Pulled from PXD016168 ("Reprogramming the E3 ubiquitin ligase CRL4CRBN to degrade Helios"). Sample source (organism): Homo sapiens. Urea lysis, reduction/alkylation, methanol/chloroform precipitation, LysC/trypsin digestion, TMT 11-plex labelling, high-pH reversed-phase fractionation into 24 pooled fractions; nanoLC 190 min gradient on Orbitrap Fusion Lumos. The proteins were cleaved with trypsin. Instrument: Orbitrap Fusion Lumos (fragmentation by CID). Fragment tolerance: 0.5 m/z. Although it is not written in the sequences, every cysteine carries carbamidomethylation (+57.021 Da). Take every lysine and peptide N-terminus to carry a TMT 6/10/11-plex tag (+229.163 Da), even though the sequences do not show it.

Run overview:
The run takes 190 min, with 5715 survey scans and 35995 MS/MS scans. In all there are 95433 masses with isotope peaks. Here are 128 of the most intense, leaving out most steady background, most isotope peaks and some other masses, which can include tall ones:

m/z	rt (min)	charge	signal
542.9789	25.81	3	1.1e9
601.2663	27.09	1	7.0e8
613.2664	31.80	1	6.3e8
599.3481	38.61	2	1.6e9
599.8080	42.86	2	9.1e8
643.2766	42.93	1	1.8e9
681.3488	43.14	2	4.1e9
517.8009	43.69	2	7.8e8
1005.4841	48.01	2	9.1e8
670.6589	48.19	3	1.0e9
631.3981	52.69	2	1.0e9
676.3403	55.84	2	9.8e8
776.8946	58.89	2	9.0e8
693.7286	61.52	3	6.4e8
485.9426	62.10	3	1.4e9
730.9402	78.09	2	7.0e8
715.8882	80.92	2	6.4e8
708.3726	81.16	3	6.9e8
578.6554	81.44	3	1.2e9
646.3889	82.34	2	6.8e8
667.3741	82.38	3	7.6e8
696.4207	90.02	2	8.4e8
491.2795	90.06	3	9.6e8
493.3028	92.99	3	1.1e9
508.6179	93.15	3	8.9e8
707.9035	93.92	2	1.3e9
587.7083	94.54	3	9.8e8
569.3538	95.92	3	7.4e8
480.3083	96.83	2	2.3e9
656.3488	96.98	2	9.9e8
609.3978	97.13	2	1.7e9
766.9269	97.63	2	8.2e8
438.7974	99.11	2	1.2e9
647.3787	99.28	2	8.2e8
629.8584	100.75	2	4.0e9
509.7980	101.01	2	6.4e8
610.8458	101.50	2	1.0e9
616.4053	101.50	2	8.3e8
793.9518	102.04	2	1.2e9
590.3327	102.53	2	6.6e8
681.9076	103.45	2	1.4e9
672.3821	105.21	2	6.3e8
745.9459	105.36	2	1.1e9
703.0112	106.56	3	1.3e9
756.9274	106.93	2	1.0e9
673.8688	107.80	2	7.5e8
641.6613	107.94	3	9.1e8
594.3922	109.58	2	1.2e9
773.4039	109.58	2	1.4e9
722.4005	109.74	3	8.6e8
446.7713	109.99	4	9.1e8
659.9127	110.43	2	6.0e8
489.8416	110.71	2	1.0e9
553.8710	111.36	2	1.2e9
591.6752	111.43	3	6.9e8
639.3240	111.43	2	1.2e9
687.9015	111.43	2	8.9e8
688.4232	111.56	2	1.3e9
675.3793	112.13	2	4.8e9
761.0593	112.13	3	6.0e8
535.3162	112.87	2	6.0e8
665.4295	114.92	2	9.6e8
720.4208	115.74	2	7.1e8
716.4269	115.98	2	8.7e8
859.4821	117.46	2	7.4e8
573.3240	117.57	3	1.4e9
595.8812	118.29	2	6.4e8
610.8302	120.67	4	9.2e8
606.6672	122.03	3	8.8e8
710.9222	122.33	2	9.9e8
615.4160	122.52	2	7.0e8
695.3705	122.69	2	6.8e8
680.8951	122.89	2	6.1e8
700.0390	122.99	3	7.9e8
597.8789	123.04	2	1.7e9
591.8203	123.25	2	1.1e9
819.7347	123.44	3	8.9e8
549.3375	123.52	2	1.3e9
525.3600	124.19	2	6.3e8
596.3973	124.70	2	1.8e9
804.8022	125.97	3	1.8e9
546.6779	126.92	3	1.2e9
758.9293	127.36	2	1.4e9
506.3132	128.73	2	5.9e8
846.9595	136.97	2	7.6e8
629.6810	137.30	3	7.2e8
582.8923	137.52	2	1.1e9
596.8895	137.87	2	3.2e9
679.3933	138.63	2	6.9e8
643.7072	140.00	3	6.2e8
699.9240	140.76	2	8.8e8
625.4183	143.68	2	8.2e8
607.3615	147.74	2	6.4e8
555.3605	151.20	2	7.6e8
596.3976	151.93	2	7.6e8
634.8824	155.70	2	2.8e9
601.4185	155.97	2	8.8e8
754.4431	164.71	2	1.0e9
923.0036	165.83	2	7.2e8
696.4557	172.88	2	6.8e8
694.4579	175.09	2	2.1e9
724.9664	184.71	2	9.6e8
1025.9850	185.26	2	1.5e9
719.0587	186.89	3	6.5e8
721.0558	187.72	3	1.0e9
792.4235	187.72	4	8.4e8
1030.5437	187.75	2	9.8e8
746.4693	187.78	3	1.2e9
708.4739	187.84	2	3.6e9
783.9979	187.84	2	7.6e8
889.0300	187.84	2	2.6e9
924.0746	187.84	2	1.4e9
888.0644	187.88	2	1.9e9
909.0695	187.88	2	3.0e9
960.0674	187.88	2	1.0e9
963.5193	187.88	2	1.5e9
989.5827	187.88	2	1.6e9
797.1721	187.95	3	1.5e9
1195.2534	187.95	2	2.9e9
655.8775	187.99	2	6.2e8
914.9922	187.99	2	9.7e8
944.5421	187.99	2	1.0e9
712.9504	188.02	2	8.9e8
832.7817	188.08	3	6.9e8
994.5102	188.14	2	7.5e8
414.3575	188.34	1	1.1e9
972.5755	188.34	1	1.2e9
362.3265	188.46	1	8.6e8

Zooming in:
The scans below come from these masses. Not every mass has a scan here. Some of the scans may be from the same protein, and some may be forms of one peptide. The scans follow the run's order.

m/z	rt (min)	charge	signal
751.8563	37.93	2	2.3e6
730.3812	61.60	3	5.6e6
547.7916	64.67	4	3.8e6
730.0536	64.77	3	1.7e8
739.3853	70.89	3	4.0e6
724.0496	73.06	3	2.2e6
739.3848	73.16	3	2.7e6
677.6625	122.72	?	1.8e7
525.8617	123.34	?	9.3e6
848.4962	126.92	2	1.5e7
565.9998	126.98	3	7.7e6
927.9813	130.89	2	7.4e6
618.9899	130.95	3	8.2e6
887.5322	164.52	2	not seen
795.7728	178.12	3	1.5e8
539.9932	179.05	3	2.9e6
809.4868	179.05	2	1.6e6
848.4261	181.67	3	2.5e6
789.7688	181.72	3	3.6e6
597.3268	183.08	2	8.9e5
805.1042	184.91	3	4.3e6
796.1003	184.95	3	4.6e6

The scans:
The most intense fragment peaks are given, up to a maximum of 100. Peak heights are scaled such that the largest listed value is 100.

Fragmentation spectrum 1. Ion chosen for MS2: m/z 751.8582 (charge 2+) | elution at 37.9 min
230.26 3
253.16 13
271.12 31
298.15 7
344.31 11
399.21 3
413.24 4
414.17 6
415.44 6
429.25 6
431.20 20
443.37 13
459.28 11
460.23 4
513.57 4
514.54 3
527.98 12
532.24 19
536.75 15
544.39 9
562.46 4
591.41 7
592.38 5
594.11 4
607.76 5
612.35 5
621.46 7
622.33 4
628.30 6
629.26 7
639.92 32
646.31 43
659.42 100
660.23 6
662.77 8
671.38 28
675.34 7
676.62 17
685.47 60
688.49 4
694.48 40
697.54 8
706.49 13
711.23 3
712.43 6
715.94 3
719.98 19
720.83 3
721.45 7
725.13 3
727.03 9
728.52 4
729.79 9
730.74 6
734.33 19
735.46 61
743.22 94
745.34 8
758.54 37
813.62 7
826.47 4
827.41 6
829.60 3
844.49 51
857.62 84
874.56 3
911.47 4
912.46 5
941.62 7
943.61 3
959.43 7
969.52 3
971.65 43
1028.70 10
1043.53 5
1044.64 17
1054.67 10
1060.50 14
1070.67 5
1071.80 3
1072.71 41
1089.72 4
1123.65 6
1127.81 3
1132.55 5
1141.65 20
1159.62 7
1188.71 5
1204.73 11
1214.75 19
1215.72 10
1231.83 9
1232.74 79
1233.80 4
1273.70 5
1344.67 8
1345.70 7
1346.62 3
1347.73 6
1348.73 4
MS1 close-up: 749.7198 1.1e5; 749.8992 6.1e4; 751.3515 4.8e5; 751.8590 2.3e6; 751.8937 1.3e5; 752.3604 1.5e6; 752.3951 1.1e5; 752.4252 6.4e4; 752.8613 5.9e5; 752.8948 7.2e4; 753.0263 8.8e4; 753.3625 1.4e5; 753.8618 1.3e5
Best match: NVTDVVNTCHD
Confidence in the match: 99%
Peaks accounted for:
  271.12 y2
  431.20 y3
  532.24 y4
  646.31 y5
  745.34 y6
  844.49 y7
  959.43 y8
  1060.50 y9
  1159.62 y10
  344.31 b1
  443.37 b2
  544.39 b3
  659.42 b4
  758.54 b5
  857.62 b6
  971.65 b7
  1072.71 b8
  1232.74 b9
  685.47 b10(2+)
  253.16 y2-18
  413.24 y3-18
  628.30 y5-18
  629.26 y5-17
  826.47 y7-18
  827.41 y7-17
  1043.53 y9-17
  1141.65 y10-18
  1054.67 b8-18
  1214.75 b9-18
  415.44 a2
  829.60 a6
  943.61 a7
  1044.64 a8
  1204.73 a9
  743.22 prec-18(2+)
  660.23 b4 iso1
  1233.80 b9 iso1

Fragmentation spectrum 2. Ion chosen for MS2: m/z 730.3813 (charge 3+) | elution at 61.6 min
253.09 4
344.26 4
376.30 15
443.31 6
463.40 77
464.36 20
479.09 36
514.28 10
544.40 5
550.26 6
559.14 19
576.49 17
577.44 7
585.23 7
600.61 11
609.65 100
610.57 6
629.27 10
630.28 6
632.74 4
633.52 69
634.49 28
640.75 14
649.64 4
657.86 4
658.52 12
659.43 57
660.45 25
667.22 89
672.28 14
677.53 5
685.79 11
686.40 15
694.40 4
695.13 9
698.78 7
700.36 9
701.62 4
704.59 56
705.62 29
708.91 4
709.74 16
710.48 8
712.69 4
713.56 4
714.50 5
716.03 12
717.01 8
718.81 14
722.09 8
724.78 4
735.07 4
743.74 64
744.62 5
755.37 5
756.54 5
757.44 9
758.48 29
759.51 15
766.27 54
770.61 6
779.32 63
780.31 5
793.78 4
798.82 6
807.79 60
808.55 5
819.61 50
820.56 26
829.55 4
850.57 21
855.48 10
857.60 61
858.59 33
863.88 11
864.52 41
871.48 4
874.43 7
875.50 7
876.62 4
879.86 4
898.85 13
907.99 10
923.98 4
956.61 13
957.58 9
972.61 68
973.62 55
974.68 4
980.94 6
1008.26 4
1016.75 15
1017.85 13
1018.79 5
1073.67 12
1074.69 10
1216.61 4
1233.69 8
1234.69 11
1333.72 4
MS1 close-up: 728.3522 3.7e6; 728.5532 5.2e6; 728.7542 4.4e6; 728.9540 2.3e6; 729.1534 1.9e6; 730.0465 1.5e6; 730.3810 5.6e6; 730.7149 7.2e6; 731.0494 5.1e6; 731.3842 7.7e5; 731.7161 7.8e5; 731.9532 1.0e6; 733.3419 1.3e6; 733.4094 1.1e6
Against scan 1, the neutral mass is about 686.42 Da heavier. Shared peaks include that scan's b1, b2, b3, b4, b5, b6 and b10(2+).
Best match: NVTDVVN(+0.98)TCHDAGISK
Confidence in the match: 98%
Peaks accounted for:
  376.30 y1
  463.40 y2
  576.49 y3
  633.52 y4
  704.59 y5
  819.61 y6
  956.61 y7
  479.09 y7(2+)
  559.14 y8(2+)
  609.65 y9(2+)
  667.22 y10(2+)
  766.27 y12(2+)
  344.26 b1
  443.31 b2
  544.40 b3
  659.43 b4
  758.48 b5
  857.60 b6
  972.61 b7
  1073.67 b8
  1233.69 b9
  685.79 b10(2+)
  743.74 b11(2+)
  779.32 b12(2+)
  807.79 b13(2+)
  863.88 b14(2+)
  600.61 y9-18(2+)
  1216.61 b9-17
  829.55 a6
  464.36 y2 iso1
  577.44 y3 iso1
  634.49 y4 iso1
  660.45 b4 iso1
  705.62 y5 iso1
  759.51 b5 iso1
  820.56 y6 iso1
  858.59 b6 iso1
  957.58 y7 iso1
  1074.69 b8 iso1

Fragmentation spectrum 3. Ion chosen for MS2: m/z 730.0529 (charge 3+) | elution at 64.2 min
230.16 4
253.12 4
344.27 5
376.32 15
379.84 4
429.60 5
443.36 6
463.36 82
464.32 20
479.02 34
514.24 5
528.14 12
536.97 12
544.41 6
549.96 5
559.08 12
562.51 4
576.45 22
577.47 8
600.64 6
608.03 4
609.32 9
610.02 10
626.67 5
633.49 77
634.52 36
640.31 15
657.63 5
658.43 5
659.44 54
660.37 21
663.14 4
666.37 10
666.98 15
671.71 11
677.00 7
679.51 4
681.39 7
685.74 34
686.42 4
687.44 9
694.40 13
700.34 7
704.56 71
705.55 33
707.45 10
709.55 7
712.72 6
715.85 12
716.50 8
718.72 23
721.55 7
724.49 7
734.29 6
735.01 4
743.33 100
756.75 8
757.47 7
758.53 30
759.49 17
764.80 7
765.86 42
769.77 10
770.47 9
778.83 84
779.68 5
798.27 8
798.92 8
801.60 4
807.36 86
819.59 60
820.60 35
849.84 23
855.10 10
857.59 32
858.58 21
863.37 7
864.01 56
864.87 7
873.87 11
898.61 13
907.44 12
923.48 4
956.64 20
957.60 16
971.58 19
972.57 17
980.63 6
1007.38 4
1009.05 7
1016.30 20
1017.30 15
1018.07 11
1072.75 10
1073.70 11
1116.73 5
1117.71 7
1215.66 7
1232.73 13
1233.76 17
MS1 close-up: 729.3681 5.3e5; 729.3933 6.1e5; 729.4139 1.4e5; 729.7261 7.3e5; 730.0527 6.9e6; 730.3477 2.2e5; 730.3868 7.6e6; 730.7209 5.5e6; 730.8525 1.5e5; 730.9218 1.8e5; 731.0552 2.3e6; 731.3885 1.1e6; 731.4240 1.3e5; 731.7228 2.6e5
Compared with scan 2, this peptide measures about 0.99 Da lighter. Shared peaks include that scan's y4, y5, y6, y7, y7(2+), y8(2+), y9(2+) and y12(2+).
Best match: NVTDVVNTCHDAGISK
Confidence in the match: 99%
Peaks accounted for:
  376.32 y1
  463.36 y2
  576.45 y3
  633.49 y4
  704.56 y5
  819.59 y6
  956.64 y7
  479.02 y7(2+)
  1116.73 y8
  559.08 y8(2+)
  609.32 y9(2+)
  666.37 y10(2+)
  715.85 y11(2+)
  765.86 y12(2+)
  873.87 y14(2+)
  344.27 b1
  443.36 b2
  544.41 b3
  659.44 b4
  758.53 b5
  857.59 b6
  971.58 b7
  1072.75 b8
  536.97 b8(2+)
  1232.73 b9
  685.74 b10(2+)
  743.33 b11(2+)
  778.83 b12(2+)
  807.36 b13(2+)
  801.60 y6-18
  1215.66 b9-17
  608.03 b9-18(2+)
  464.32 y2 iso1
  577.47 y3 iso1
  634.52 y4 iso1
  660.37 b4 iso1
  705.55 y5 iso1
  759.49 b5 iso1
  820.60 y6 iso1
  858.58 b6 iso1
  957.60 y7 iso1

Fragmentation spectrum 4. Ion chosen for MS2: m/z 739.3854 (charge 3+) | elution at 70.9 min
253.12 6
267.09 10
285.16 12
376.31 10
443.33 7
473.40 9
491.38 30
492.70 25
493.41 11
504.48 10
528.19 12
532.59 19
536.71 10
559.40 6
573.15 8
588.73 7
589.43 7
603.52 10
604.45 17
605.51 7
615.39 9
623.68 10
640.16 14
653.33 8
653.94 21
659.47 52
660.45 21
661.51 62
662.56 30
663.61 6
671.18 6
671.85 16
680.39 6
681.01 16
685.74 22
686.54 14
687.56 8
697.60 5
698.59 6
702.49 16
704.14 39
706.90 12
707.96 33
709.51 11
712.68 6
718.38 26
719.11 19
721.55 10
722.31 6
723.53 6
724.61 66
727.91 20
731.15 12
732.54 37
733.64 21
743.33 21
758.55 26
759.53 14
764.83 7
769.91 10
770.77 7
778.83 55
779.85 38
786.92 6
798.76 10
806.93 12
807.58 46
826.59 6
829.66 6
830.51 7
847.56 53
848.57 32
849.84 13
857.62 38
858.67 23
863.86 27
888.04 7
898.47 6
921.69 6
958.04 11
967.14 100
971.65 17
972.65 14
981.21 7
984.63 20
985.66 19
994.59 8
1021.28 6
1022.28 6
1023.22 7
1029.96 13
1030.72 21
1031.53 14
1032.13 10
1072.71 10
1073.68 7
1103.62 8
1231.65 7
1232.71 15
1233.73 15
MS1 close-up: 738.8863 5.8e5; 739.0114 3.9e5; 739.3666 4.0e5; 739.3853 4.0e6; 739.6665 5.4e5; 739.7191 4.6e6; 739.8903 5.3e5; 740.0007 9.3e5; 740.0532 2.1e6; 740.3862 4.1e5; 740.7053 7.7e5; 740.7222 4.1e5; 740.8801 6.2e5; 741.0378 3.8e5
Against scan 3, the neutral mass is about 28.00 Da heavier. The peaks in common include scan 3's b6, b7, b8, b9, b10(2+), b12(2+), b13(2+) and y1. Moved by the same mass: that scan's y2 to 491.38, y3 to 604.45, y4 to 661.51, y5 to 732.54, y6 to 847.56.
Best match: NVTDVVNTCHDAGIS(+27.99)K
Confidence in the match: 90%
Peaks accounted for:
  376.31 y1
  491.38 y2
  604.45 y3
  661.51 y4
  732.54 y5
  847.56 y6
  984.63 y7
  573.15 y8(2+)
  623.68 y9(2+)
  680.39 y10(2+)
  443.33 b2
  659.47 b4
  758.55 b5
  857.62 b6
  971.65 b7
  1072.71 b8
  1232.71 b9
  685.74 b10(2+)
  778.83 b12(2+)
  806.93 b13(2+)
  863.86 b14(2+)
  473.40 y2-18
  830.51 y6-17
  605.51 y3 iso1
  660.45 b4 iso1
  662.56 y4 iso1
  733.64 y5 iso1
  759.53 b5 iso1
  848.57 y6 iso1
  858.67 b6 iso1
  1073.68 b8 iso1

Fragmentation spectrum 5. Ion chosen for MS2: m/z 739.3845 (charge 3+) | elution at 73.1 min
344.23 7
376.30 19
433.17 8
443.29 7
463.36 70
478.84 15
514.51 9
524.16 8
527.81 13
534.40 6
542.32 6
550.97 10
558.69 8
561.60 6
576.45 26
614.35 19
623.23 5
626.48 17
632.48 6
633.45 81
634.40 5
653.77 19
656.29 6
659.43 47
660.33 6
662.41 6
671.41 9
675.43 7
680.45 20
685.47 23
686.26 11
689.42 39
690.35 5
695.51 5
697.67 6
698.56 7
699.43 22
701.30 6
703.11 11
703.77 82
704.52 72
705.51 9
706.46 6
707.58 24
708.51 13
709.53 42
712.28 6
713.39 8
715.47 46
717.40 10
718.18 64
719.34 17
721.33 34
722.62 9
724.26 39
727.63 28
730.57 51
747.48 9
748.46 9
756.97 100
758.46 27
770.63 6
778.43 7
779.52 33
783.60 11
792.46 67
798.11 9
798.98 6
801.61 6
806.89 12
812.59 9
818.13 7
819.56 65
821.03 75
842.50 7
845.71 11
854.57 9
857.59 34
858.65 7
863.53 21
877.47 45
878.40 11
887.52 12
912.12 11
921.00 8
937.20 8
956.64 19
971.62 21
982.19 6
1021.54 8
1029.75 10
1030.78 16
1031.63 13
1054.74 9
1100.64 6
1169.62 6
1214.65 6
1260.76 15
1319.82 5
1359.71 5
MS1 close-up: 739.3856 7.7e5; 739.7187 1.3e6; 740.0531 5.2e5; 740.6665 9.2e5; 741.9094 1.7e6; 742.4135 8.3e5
Same precursor as scan 4, but 2 min later. A modification may sit on another residue here, which would move the fragments between the two sites. Recurring here: that scan's b2, b4, b5, b6, b7, y1 and y10(2+).
Best match: NVTDVVNT(+27.99)CHDAGISK
Confidence in the match: 90%
Peaks accounted for:
  376.30 y1
  463.36 y2
  576.45 y3
  633.45 y4
  704.52 y5
  819.56 y6
  956.64 y7
  478.84 y7(2+)
  1359.71 y10
  680.45 y10(2+)
  779.52 y12(2+)
  887.52 y14(2+)
  937.20 y15(2+)
  344.23 b1
  443.29 b2
  659.43 b4
  758.46 b5
  857.59 b6
  971.62 b7
  1100.64 b8
  550.97 b8(2+)
  1260.76 b9
  699.43 b10(2+)
  756.97 b11(2+)
  792.46 b12(2+)
  821.03 b13(2+)
  877.47 b14(2+)
  921.00 b15(2+)
  801.61 y6-18
  671.41 y10-18(2+)
  783.60 b12-18(2+)
  912.12 b15-18(2+)
  558.69 y13(3+) or y8(2+)
  634.40 y4 iso1
  660.33 b4 iso1
  705.51 y5 iso1
  858.65 b6 iso1

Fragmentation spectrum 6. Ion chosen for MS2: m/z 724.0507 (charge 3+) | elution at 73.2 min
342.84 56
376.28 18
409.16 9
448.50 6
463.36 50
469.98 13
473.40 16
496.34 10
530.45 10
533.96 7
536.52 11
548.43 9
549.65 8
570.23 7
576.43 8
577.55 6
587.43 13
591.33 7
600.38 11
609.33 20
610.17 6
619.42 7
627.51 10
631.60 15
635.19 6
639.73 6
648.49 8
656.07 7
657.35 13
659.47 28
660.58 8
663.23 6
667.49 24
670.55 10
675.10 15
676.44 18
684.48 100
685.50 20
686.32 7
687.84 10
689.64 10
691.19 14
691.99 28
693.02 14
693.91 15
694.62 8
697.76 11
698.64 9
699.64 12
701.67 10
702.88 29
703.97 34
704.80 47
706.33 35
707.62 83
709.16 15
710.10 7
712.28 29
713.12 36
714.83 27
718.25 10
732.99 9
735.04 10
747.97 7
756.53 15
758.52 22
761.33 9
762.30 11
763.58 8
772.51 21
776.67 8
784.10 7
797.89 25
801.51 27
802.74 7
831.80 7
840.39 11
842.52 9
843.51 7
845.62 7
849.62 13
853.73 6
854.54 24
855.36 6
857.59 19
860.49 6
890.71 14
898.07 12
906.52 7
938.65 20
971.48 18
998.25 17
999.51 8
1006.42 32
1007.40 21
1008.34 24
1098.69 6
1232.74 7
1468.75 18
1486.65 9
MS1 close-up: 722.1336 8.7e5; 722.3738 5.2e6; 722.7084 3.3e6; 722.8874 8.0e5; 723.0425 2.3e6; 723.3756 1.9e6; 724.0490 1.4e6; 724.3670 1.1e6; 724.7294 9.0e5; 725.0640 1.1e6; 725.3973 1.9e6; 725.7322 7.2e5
Against scan 3, this peptide measures about 18.01 Da lighter. The peaks in common include scan 3's b4, b5, b6, b9, y1, y2 and y3. Shifted by that mass, divided by the ion's charge: scan 3's b13(2+) to 797.89, y6 to 801.51, y7 to 938.65, y7(2+) to 469.98, y8 to 1098.69.
Best match: NVTDVVNTCHD(-18.01)AGISK
Confidence in the match: 90%
Peaks accounted for:
  376.28 y1
  463.36 y2
  576.43 y3
  801.51 y6
  938.65 y7
  469.98 y7(2+)
  1098.69 y8
  600.38 y9(2+)
  657.35 y10(2+)
  756.53 y12(2+)
  659.47 b4
  758.52 b5
  857.59 b6
  1232.74 b9
  797.89 b13(2+)
  854.54 b14(2+)
  898.07 b15(2+)
  676.44 b10-18(2+)
  845.62 b14-18(2+)
  718.25 prec-18(3+)
  660.58 b4 iso1

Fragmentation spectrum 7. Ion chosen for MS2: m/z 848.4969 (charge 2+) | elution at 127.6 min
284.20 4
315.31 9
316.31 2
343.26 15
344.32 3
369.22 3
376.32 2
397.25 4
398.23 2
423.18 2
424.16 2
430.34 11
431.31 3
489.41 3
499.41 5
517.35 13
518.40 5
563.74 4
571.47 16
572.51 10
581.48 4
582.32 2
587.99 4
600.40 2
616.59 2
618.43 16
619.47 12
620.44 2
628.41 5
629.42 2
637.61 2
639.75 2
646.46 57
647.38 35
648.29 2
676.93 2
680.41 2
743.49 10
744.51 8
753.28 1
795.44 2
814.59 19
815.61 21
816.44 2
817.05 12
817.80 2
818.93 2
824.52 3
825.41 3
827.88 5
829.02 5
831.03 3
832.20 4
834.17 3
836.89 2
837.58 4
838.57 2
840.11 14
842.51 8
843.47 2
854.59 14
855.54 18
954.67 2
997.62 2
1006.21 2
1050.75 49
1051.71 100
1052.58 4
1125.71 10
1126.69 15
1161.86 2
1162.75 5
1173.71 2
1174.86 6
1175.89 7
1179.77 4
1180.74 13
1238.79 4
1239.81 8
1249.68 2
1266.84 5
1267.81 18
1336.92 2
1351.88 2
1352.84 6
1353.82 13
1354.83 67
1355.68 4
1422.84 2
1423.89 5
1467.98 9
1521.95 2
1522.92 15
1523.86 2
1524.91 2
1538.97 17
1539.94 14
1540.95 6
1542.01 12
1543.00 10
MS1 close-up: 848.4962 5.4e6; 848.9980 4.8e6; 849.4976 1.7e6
Best match: ISSEPVPGEIIAVR
Confidence in the match: 99%
Peaks accounted for:
  571.47 y5
  854.59 y8
  1050.75 y10
  1179.77 y11
  1266.84 y12
  1353.82 y13
  343.26 b1
  430.34 b2
  517.35 b3
  646.46 b4
  743.49 b5
  842.51 b6
  1125.71 b9
  1238.79 b10
  1351.88 b11
  1422.84 b12
  1521.95 b13
  837.58 y8-17
  1162.75 y11-17
  499.41 b3-18
  628.41 b4-18
  824.52 b6-18
  315.31 a1
  489.41 a3
  618.43 a4
  814.59 a6
  431.31 b2 iso1
  518.40 b3 iso1
  838.57 y8-17 iso1
  843.47 b6 iso1

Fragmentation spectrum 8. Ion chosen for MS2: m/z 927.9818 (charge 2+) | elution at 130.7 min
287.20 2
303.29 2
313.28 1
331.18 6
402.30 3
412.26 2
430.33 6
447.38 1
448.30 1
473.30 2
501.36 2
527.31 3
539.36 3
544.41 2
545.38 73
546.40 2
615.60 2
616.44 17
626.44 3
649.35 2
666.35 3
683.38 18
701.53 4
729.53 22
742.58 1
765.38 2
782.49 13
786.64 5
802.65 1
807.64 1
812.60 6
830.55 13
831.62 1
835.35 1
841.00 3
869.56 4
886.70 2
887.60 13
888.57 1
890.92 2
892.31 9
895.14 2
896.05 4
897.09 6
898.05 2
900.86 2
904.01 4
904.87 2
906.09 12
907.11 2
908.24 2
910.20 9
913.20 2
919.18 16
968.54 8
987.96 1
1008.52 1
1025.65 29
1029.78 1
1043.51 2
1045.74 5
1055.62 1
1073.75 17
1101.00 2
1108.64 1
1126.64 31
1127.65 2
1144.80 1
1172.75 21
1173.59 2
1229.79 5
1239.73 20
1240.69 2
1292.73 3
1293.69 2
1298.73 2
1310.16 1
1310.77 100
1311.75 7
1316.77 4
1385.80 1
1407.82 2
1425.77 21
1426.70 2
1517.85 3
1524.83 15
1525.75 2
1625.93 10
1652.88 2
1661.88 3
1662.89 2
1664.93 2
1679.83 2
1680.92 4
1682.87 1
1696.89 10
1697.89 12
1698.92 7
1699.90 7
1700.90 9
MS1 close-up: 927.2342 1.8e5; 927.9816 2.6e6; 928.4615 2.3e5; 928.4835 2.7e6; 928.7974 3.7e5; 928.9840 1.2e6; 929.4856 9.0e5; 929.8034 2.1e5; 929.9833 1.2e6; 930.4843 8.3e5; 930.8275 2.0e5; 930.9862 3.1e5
Best match: TVDALTGWVGSSNYR
Confidence in the match: 99%
Peaks accounted for:
  539.36 y4
  626.44 y5
  683.38 y6
  782.49 y7
  968.54 y8
  1025.65 y9
  1126.64 y10
  1239.73 y11
  1310.77 y12
  1425.77 y13
  1524.83 y14
  331.18 b1
  430.33 b2
  545.38 b3
  616.44 b4
  729.53 b5
  830.55 b6
  887.60 b7
  1073.75 b8
  1172.75 b9
  1229.79 b10
  1316.77 b11
  1517.85 b13
  1680.92 b14
  666.35 y6-17
  1292.73 y12-18
  527.31 b3-18
  812.60 b6-18
  869.56 b7-18
  1298.73 b11-18
  303.29 a1
  402.30 a2
  701.53 a5
  1045.74 a8
  919.18 prec-18(2+)
  546.40 b3 iso1
  831.62 b6 iso1
  888.57 b7 iso1
  1127.65 y10 iso1
  1173.59 b9 iso1
  1240.69 y11 iso1
  1311.75 y12 iso1
  1426.70 y13 iso1
  1525.75 y14 iso1

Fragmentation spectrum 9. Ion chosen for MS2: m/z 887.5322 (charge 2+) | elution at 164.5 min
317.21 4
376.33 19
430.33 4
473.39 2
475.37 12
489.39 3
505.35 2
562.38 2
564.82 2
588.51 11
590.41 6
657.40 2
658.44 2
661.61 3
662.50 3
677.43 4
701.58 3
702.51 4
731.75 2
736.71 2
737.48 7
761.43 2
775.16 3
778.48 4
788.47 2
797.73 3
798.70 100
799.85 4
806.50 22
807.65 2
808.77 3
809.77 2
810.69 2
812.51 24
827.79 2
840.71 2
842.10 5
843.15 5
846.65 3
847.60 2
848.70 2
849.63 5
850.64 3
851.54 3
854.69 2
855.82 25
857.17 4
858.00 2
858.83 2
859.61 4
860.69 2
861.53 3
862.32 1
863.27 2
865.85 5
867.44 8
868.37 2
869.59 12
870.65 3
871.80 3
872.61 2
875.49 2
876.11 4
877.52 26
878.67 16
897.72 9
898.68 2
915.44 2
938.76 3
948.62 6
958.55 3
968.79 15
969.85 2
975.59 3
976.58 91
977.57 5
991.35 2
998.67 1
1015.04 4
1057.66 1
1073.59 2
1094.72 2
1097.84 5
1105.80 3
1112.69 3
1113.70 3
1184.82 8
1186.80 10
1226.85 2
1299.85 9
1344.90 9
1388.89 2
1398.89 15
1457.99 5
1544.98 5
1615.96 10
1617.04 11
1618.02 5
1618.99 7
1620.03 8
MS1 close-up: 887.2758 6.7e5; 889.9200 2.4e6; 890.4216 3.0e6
Best match: SLCSEAVPLLVK
Confidence in the match: 99%
Peaks accounted for:
  376.33 y1
  475.37 y2
  588.51 y3
  701.58 y4
  798.70 y5
  897.72 y6
  968.79 y7
  1097.84 y8
  1184.82 y9
  1344.90 y10
  1457.99 y11
  317.21 b1
  430.33 b2
  590.41 b3
  677.43 b4
  806.50 b5
  877.52 b6
  976.58 b7
  1073.59 b8
  1186.80 b9
  1299.85 b10
  1398.89 b11
  788.47 b5-18
  859.61 b6-18
  958.55 b7-18
  562.38 a3
  778.48 a5
  948.62 a7
  799.85 y5 iso1
  807.65 b5 iso1
  860.69 b6-18 iso1
  898.68 y6 iso1
  969.85 y7 iso1
  977.57 b7 iso1

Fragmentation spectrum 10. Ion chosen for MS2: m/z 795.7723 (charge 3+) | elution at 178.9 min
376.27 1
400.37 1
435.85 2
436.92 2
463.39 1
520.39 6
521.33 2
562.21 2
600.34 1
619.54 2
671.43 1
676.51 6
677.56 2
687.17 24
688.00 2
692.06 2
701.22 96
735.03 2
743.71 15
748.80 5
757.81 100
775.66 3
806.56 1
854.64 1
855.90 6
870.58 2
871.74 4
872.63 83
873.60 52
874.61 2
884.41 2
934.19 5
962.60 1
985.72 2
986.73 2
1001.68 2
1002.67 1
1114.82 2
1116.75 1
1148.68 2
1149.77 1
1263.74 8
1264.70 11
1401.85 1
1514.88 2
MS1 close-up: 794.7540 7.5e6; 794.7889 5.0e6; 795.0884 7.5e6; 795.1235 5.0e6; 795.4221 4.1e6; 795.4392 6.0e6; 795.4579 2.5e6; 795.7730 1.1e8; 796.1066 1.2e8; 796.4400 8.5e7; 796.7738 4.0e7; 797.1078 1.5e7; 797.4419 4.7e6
Best match: EQLAQAMFDHIPVGVGSK
Confidence in the match: 99%
Peaks accounted for:
  463.39 y2
  520.39 y3
  676.51 y5
  775.66 y6
  872.63 y7
  985.72 y8
  562.21 y9(2+)
  671.43 b4
  870.58 b6
  435.85 b6(2+)
  1148.68 b8
  1263.74 b9
  701.22 b10(2+)
  757.81 b11(2+)
  521.33 y3 iso1
  677.56 y5 iso1
  873.60 y7 iso1
  1149.77 b8 iso1

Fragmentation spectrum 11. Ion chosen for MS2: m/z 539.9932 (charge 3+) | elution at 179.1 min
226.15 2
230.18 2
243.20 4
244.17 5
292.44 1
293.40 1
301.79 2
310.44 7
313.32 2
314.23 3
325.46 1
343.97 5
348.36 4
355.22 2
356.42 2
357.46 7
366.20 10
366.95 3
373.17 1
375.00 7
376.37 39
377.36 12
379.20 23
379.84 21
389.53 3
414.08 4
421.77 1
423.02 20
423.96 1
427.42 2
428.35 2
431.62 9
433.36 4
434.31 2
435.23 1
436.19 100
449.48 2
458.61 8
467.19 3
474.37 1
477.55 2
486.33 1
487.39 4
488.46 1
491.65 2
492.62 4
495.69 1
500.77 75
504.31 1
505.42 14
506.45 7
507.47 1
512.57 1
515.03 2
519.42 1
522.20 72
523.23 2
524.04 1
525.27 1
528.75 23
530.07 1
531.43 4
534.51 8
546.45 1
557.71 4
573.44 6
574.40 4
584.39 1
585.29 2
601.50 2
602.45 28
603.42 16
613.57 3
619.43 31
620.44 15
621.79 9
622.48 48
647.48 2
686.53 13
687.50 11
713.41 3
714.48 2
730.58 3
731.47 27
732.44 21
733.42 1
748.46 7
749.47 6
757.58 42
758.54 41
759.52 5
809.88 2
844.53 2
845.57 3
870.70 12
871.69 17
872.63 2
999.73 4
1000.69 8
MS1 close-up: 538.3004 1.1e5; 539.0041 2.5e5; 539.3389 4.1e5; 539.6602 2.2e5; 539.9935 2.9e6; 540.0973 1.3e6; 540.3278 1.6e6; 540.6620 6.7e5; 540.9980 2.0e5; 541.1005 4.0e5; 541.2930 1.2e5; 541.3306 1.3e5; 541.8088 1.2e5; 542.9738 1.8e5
Best match: MLVLALENEK
Confidence in the match: 99%
Peaks accounted for:
  376.37 y1
  505.42 y2
  619.43 y3
  748.46 y4
  431.62 y5(2+)
  573.44 b3
  686.53 b4
  757.58 b5
  379.20 b5(2+)
  870.70 b6
  436.19 b6(2+)
  999.73 b7
  500.77 b7(2+)
  621.79 b9(2+)
  487.39 y2-18
  601.50 y3-18
  602.45 y3-17
  731.47 y4-17
  844.53 y5-17
  377.36 y1 iso1
  488.46 y2-18 iso1
  620.44 y3 iso1

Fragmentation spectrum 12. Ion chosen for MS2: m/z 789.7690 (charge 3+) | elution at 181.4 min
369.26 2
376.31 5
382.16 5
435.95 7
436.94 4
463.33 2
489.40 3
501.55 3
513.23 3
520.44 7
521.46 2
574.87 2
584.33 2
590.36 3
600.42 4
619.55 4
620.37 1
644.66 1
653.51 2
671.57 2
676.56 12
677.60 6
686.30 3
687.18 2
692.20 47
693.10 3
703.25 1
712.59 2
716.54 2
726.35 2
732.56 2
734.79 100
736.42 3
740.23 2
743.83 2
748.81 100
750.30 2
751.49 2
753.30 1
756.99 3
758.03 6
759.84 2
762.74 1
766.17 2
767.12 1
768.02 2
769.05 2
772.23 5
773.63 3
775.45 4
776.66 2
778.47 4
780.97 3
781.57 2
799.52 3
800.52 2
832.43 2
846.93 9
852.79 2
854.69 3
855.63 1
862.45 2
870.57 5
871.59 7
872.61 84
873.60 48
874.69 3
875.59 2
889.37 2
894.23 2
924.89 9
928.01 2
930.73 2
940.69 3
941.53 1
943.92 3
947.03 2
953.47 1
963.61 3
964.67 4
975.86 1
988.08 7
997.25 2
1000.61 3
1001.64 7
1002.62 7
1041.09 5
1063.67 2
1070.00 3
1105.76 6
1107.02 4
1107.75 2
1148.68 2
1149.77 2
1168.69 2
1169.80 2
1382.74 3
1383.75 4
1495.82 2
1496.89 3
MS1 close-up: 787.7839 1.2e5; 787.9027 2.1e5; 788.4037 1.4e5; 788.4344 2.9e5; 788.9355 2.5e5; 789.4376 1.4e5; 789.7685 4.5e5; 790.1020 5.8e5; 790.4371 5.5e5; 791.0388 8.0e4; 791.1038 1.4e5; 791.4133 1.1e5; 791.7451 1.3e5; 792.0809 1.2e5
Compared with scan 10, this peptide measures about 18.01 Da lighter. The peaks in common include scan 10's b6, y2, y3, y5 and y7. Moved by the same mass, divided by the ion's charge: scan 10's b10(2+) to 692.20, b11(2+) to 748.81.
Best match: EQLAQAMFD(-18.01)HIPVGVGSK
Confidence in the match: 85%
Peaks accounted for:
  376.31 y1
  463.33 y2
  520.44 y3
  619.55 y4
  676.56 y5
  872.61 y7
  600.42 b3
  799.52 b5
  870.57 b6
  1001.64 b7
  1382.74 b10
  692.20 b10(2+)
  1495.82 b11
  748.81 b11(2+)
  846.93 b13(2+)
  924.89 b15(2+)
  854.69 y7-18
  1105.76 y9-17
  653.51 b4-18
  521.46 y3 iso1
  620.37 y4 iso1
  677.60 y5 iso1
  800.52 b5 iso1
  855.63 y7-18 iso1
  873.60 y7 iso1
  1496.89 b11 iso1

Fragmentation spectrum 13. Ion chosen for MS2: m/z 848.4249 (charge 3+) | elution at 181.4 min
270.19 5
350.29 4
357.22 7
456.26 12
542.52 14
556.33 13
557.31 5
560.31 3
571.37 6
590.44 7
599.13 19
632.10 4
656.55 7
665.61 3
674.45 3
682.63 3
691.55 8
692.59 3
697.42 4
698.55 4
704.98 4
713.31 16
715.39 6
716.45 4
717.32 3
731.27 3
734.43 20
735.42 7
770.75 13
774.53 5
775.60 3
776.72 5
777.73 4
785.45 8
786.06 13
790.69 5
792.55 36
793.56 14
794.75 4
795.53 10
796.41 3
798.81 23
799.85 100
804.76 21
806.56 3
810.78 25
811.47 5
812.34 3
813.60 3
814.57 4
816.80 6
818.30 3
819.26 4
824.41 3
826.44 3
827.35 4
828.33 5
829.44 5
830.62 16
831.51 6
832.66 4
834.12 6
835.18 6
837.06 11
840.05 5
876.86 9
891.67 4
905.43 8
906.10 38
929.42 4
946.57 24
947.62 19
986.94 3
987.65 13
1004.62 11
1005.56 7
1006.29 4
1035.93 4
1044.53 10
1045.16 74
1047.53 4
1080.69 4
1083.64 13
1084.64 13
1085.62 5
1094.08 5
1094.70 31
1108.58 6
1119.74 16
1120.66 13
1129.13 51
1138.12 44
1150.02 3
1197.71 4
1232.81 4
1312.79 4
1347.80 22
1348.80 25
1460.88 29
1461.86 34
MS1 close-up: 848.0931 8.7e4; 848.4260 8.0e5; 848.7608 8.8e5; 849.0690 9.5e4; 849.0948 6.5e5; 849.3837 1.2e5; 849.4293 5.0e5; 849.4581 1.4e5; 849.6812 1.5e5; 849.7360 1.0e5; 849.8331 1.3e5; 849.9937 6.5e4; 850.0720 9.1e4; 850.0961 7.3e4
Best match: VFNTTPDDLDLHVIYDVSHN
Confidence in the match: 99%
Peaks accounted for:
  270.19 y2
  357.22 y3
  456.26 y4
  571.37 y5
  734.43 y6
  946.57 y8
  1083.64 y9
  542.52 y9(2+)
  599.13 y10(2+)
  656.55 y11(2+)
  713.31 y12(2+)
  770.75 y13(2+)
  876.86 y15(2+)
  590.44 b3
  691.55 b4
  792.55 b5
  1004.62 b7
  1119.74 b8
  1232.81 b9
  1347.80 b10
  1460.88 b11
  799.85 b12(2+)
  905.43 b14(2+)
  1044.53 b16(2+)
  804.76 b19(3+)
  774.53 b5-18
  692.59 b4 iso1
  735.42 y6 iso1
  793.56 b5 iso1
  1005.56 b7 iso1
  1120.66 b8 iso1

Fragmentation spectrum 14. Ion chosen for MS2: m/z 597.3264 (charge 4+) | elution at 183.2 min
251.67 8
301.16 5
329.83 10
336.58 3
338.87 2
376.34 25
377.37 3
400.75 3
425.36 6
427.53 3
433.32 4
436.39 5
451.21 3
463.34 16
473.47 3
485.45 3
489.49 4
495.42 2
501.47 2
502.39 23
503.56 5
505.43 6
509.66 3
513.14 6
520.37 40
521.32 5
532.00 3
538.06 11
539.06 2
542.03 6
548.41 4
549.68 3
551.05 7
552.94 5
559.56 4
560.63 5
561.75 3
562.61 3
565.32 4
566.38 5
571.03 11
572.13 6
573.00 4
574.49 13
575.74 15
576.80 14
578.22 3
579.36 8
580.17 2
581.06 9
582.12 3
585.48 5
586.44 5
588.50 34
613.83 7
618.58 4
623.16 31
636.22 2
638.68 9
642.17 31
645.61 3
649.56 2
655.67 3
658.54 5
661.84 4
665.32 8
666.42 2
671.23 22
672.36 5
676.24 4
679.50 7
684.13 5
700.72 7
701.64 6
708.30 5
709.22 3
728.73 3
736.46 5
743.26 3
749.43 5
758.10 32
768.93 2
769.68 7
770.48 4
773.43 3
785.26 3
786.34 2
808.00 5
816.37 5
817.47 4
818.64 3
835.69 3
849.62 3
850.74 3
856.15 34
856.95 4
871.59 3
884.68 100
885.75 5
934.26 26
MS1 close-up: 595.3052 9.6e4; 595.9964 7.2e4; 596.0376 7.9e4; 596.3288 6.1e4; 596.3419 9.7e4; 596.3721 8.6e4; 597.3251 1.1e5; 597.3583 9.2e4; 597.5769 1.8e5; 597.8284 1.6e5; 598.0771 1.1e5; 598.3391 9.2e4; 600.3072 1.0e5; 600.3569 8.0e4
Against scan 10, this peptide measures about 0.98 Da heavier. The peaks in common include that scan's b11(2+), y2 and y3.
Best match: EQ(+0.98)LAQAMFDHIPVGVGSK
Confidence in the match: 75%
Other contenders: EQLAQ(+0.98)AMFDHIPVGVGSK (15%)
The site of the modification is ambiguous.
Peaks accounted for (top candidate):
  376.34 y1
  463.34 y2
  520.37 y3
  871.59 b6
  758.10 b11(2+)
  856.15 b13(2+)
  884.68 b14(2+)
  934.26 b15(2+)
  502.39 y3-18
  377.37 y1 iso1
  503.56 y3-18 iso1
  521.32 y3 iso1

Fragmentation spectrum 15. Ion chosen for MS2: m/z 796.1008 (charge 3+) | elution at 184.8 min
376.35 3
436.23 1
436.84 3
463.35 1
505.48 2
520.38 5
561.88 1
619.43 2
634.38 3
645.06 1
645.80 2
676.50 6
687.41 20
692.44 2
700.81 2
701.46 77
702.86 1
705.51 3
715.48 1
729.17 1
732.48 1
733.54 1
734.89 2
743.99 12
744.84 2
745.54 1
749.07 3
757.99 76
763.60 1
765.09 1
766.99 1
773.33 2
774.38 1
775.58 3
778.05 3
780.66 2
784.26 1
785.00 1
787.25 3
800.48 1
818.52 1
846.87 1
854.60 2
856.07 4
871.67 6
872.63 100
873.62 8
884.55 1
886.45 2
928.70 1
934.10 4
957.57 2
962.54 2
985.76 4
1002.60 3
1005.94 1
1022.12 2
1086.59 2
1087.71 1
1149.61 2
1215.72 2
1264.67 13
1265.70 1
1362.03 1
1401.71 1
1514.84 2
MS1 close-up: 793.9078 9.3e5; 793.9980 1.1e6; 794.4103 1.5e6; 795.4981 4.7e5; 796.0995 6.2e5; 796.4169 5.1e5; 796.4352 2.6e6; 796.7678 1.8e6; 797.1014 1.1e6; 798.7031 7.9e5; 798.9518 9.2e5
Best match: EQLAQ(+0.98)AMFDHIPVGVGSK
Confidence in the match: 45%
Other contenders: EQ(+0.98)LAQAMFDHIPVGVGSK (45%)
The site of the modification is ambiguous.
Peaks accounted for (top candidate):
  376.35 y1
  520.38 y3
  676.50 y5
  775.58 y6
  872.63 y7
  985.76 y8
  634.38 y16(3+)
  871.67 b6
  1002.60 b7
  1264.67 b9
  1401.71 b10
  701.46 b10(2+)
  1514.84 b11
  757.99 b11(2+)
  856.07 b13(2+)
  934.10 b15(2+)
  692.44 b10-18(2+)
  749.07 b11-18(2+)
  873.62 y7 iso1
  1265.70 b9 iso1

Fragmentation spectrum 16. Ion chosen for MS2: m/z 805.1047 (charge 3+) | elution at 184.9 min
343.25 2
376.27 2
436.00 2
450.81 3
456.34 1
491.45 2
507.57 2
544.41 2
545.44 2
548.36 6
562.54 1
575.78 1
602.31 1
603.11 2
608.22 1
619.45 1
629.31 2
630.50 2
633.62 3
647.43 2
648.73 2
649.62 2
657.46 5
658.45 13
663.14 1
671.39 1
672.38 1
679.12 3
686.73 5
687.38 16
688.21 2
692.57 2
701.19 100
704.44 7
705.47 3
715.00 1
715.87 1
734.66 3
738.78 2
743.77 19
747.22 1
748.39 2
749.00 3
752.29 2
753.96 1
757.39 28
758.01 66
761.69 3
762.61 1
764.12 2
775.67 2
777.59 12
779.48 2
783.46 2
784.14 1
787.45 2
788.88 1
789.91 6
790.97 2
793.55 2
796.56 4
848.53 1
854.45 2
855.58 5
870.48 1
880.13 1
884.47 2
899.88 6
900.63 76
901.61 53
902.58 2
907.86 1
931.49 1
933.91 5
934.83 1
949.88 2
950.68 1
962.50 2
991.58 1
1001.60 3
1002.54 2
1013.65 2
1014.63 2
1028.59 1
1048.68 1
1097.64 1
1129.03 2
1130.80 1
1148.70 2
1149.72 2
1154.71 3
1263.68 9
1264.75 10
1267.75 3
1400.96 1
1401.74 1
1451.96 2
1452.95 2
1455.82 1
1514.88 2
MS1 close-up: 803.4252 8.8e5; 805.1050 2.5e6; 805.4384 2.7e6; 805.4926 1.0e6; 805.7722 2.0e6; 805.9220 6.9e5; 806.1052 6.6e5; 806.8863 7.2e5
Relative to scan 10, this peptide measures about 28.00 Da heavier. The peaks in common include that scan's b9, b10(2+) and b11(2+). Shifted by that mass: scan 10's y3 to 548.36, y5 to 704.44, y7 to 900.63, y8 to 1013.65.
Best match: EQLAQAMFDHIPVGVGS(+27.99)K
Confidence in the match: 90%
Peaks accounted for:
  376.27 y1
  548.36 y3
  704.44 y5
  900.63 y7
  450.81 y7(2+)
  1013.65 y8
  507.57 y8(2+)
  633.62 y10(2+)
  1001.60 b7
  1263.68 b9
  701.19 b10(2+)
  757.39 b11(2+)
  855.58 b13(2+)
  687.38 y5-17
  688.21 y5-17 iso1
  705.47 y5 iso1
  901.61 y7 iso1
  1002.54 b7 iso1

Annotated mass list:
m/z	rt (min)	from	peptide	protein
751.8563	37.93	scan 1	NVTDVVNTCHD	RTCB
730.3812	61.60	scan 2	NVTDVVN(+0.98)TCHDAGISK	RTCB
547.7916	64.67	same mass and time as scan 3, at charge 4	NVTDVVNTCHDAGISK	RTCB
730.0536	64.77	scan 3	NVTDVVNTCHDAGISK	RTCB
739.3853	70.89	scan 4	NVTDVVNTCHDAGIS(+27.99)K	RTCB
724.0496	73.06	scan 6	NVTDVVNTCHD(-18.01)AGISK	RTCB
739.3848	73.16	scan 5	NVTDVVNT(+27.99)CHDAGISK	RTCB
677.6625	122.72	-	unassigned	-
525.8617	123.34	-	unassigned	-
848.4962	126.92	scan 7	ISSEPVPGEIIAVR	L3MBTL2
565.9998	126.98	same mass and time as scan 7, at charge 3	ISSEPVPGEIIAVR	L3MBTL2
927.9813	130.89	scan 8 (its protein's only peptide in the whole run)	TVDALTGWVGSSNYR	CLASP2 (rests on one peptide)
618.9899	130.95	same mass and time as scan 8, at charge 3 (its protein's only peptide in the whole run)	TVDALTGWVGSSNYR	CLASP2 (rests on one peptide)
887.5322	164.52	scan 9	SLCSEAVPLLVK	RANBP6
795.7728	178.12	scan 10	EQLAQAMFDHIPVGVGSK	RTCB
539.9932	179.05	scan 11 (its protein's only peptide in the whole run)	MLVLALENEK	SGO1 (rests on one peptide)
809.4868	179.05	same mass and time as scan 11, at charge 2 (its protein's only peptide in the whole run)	MLVLALENEK	SGO1 (rests on one peptide)
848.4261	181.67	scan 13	VFNTTPDDLDLHVIYDVSHN	RTCB
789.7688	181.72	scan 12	EQLAQAMFD(-18.01)HIPVGVGSK	RTCB
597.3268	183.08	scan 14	EQ(+0.98)LAQAMFDHIPVGVGSK (site uncertain)	RTCB
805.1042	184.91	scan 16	EQLAQAMFDHIPVGVGS(+27.99)K	RTCB
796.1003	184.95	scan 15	EQLAQ(+0.98)AMFDHIPVGVGSK (site uncertain)	RTCB

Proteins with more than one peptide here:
- Scans 1, 2, 3, 4, 5, 6, 10, 12, 13, 14, 15 and 16: 4 peptides of RNA-splicing ligase RtcB homolog (RTCB, Q9Y3I0). These scans cover residues 141-158, 335-354 and 477-492 of its 505 residues.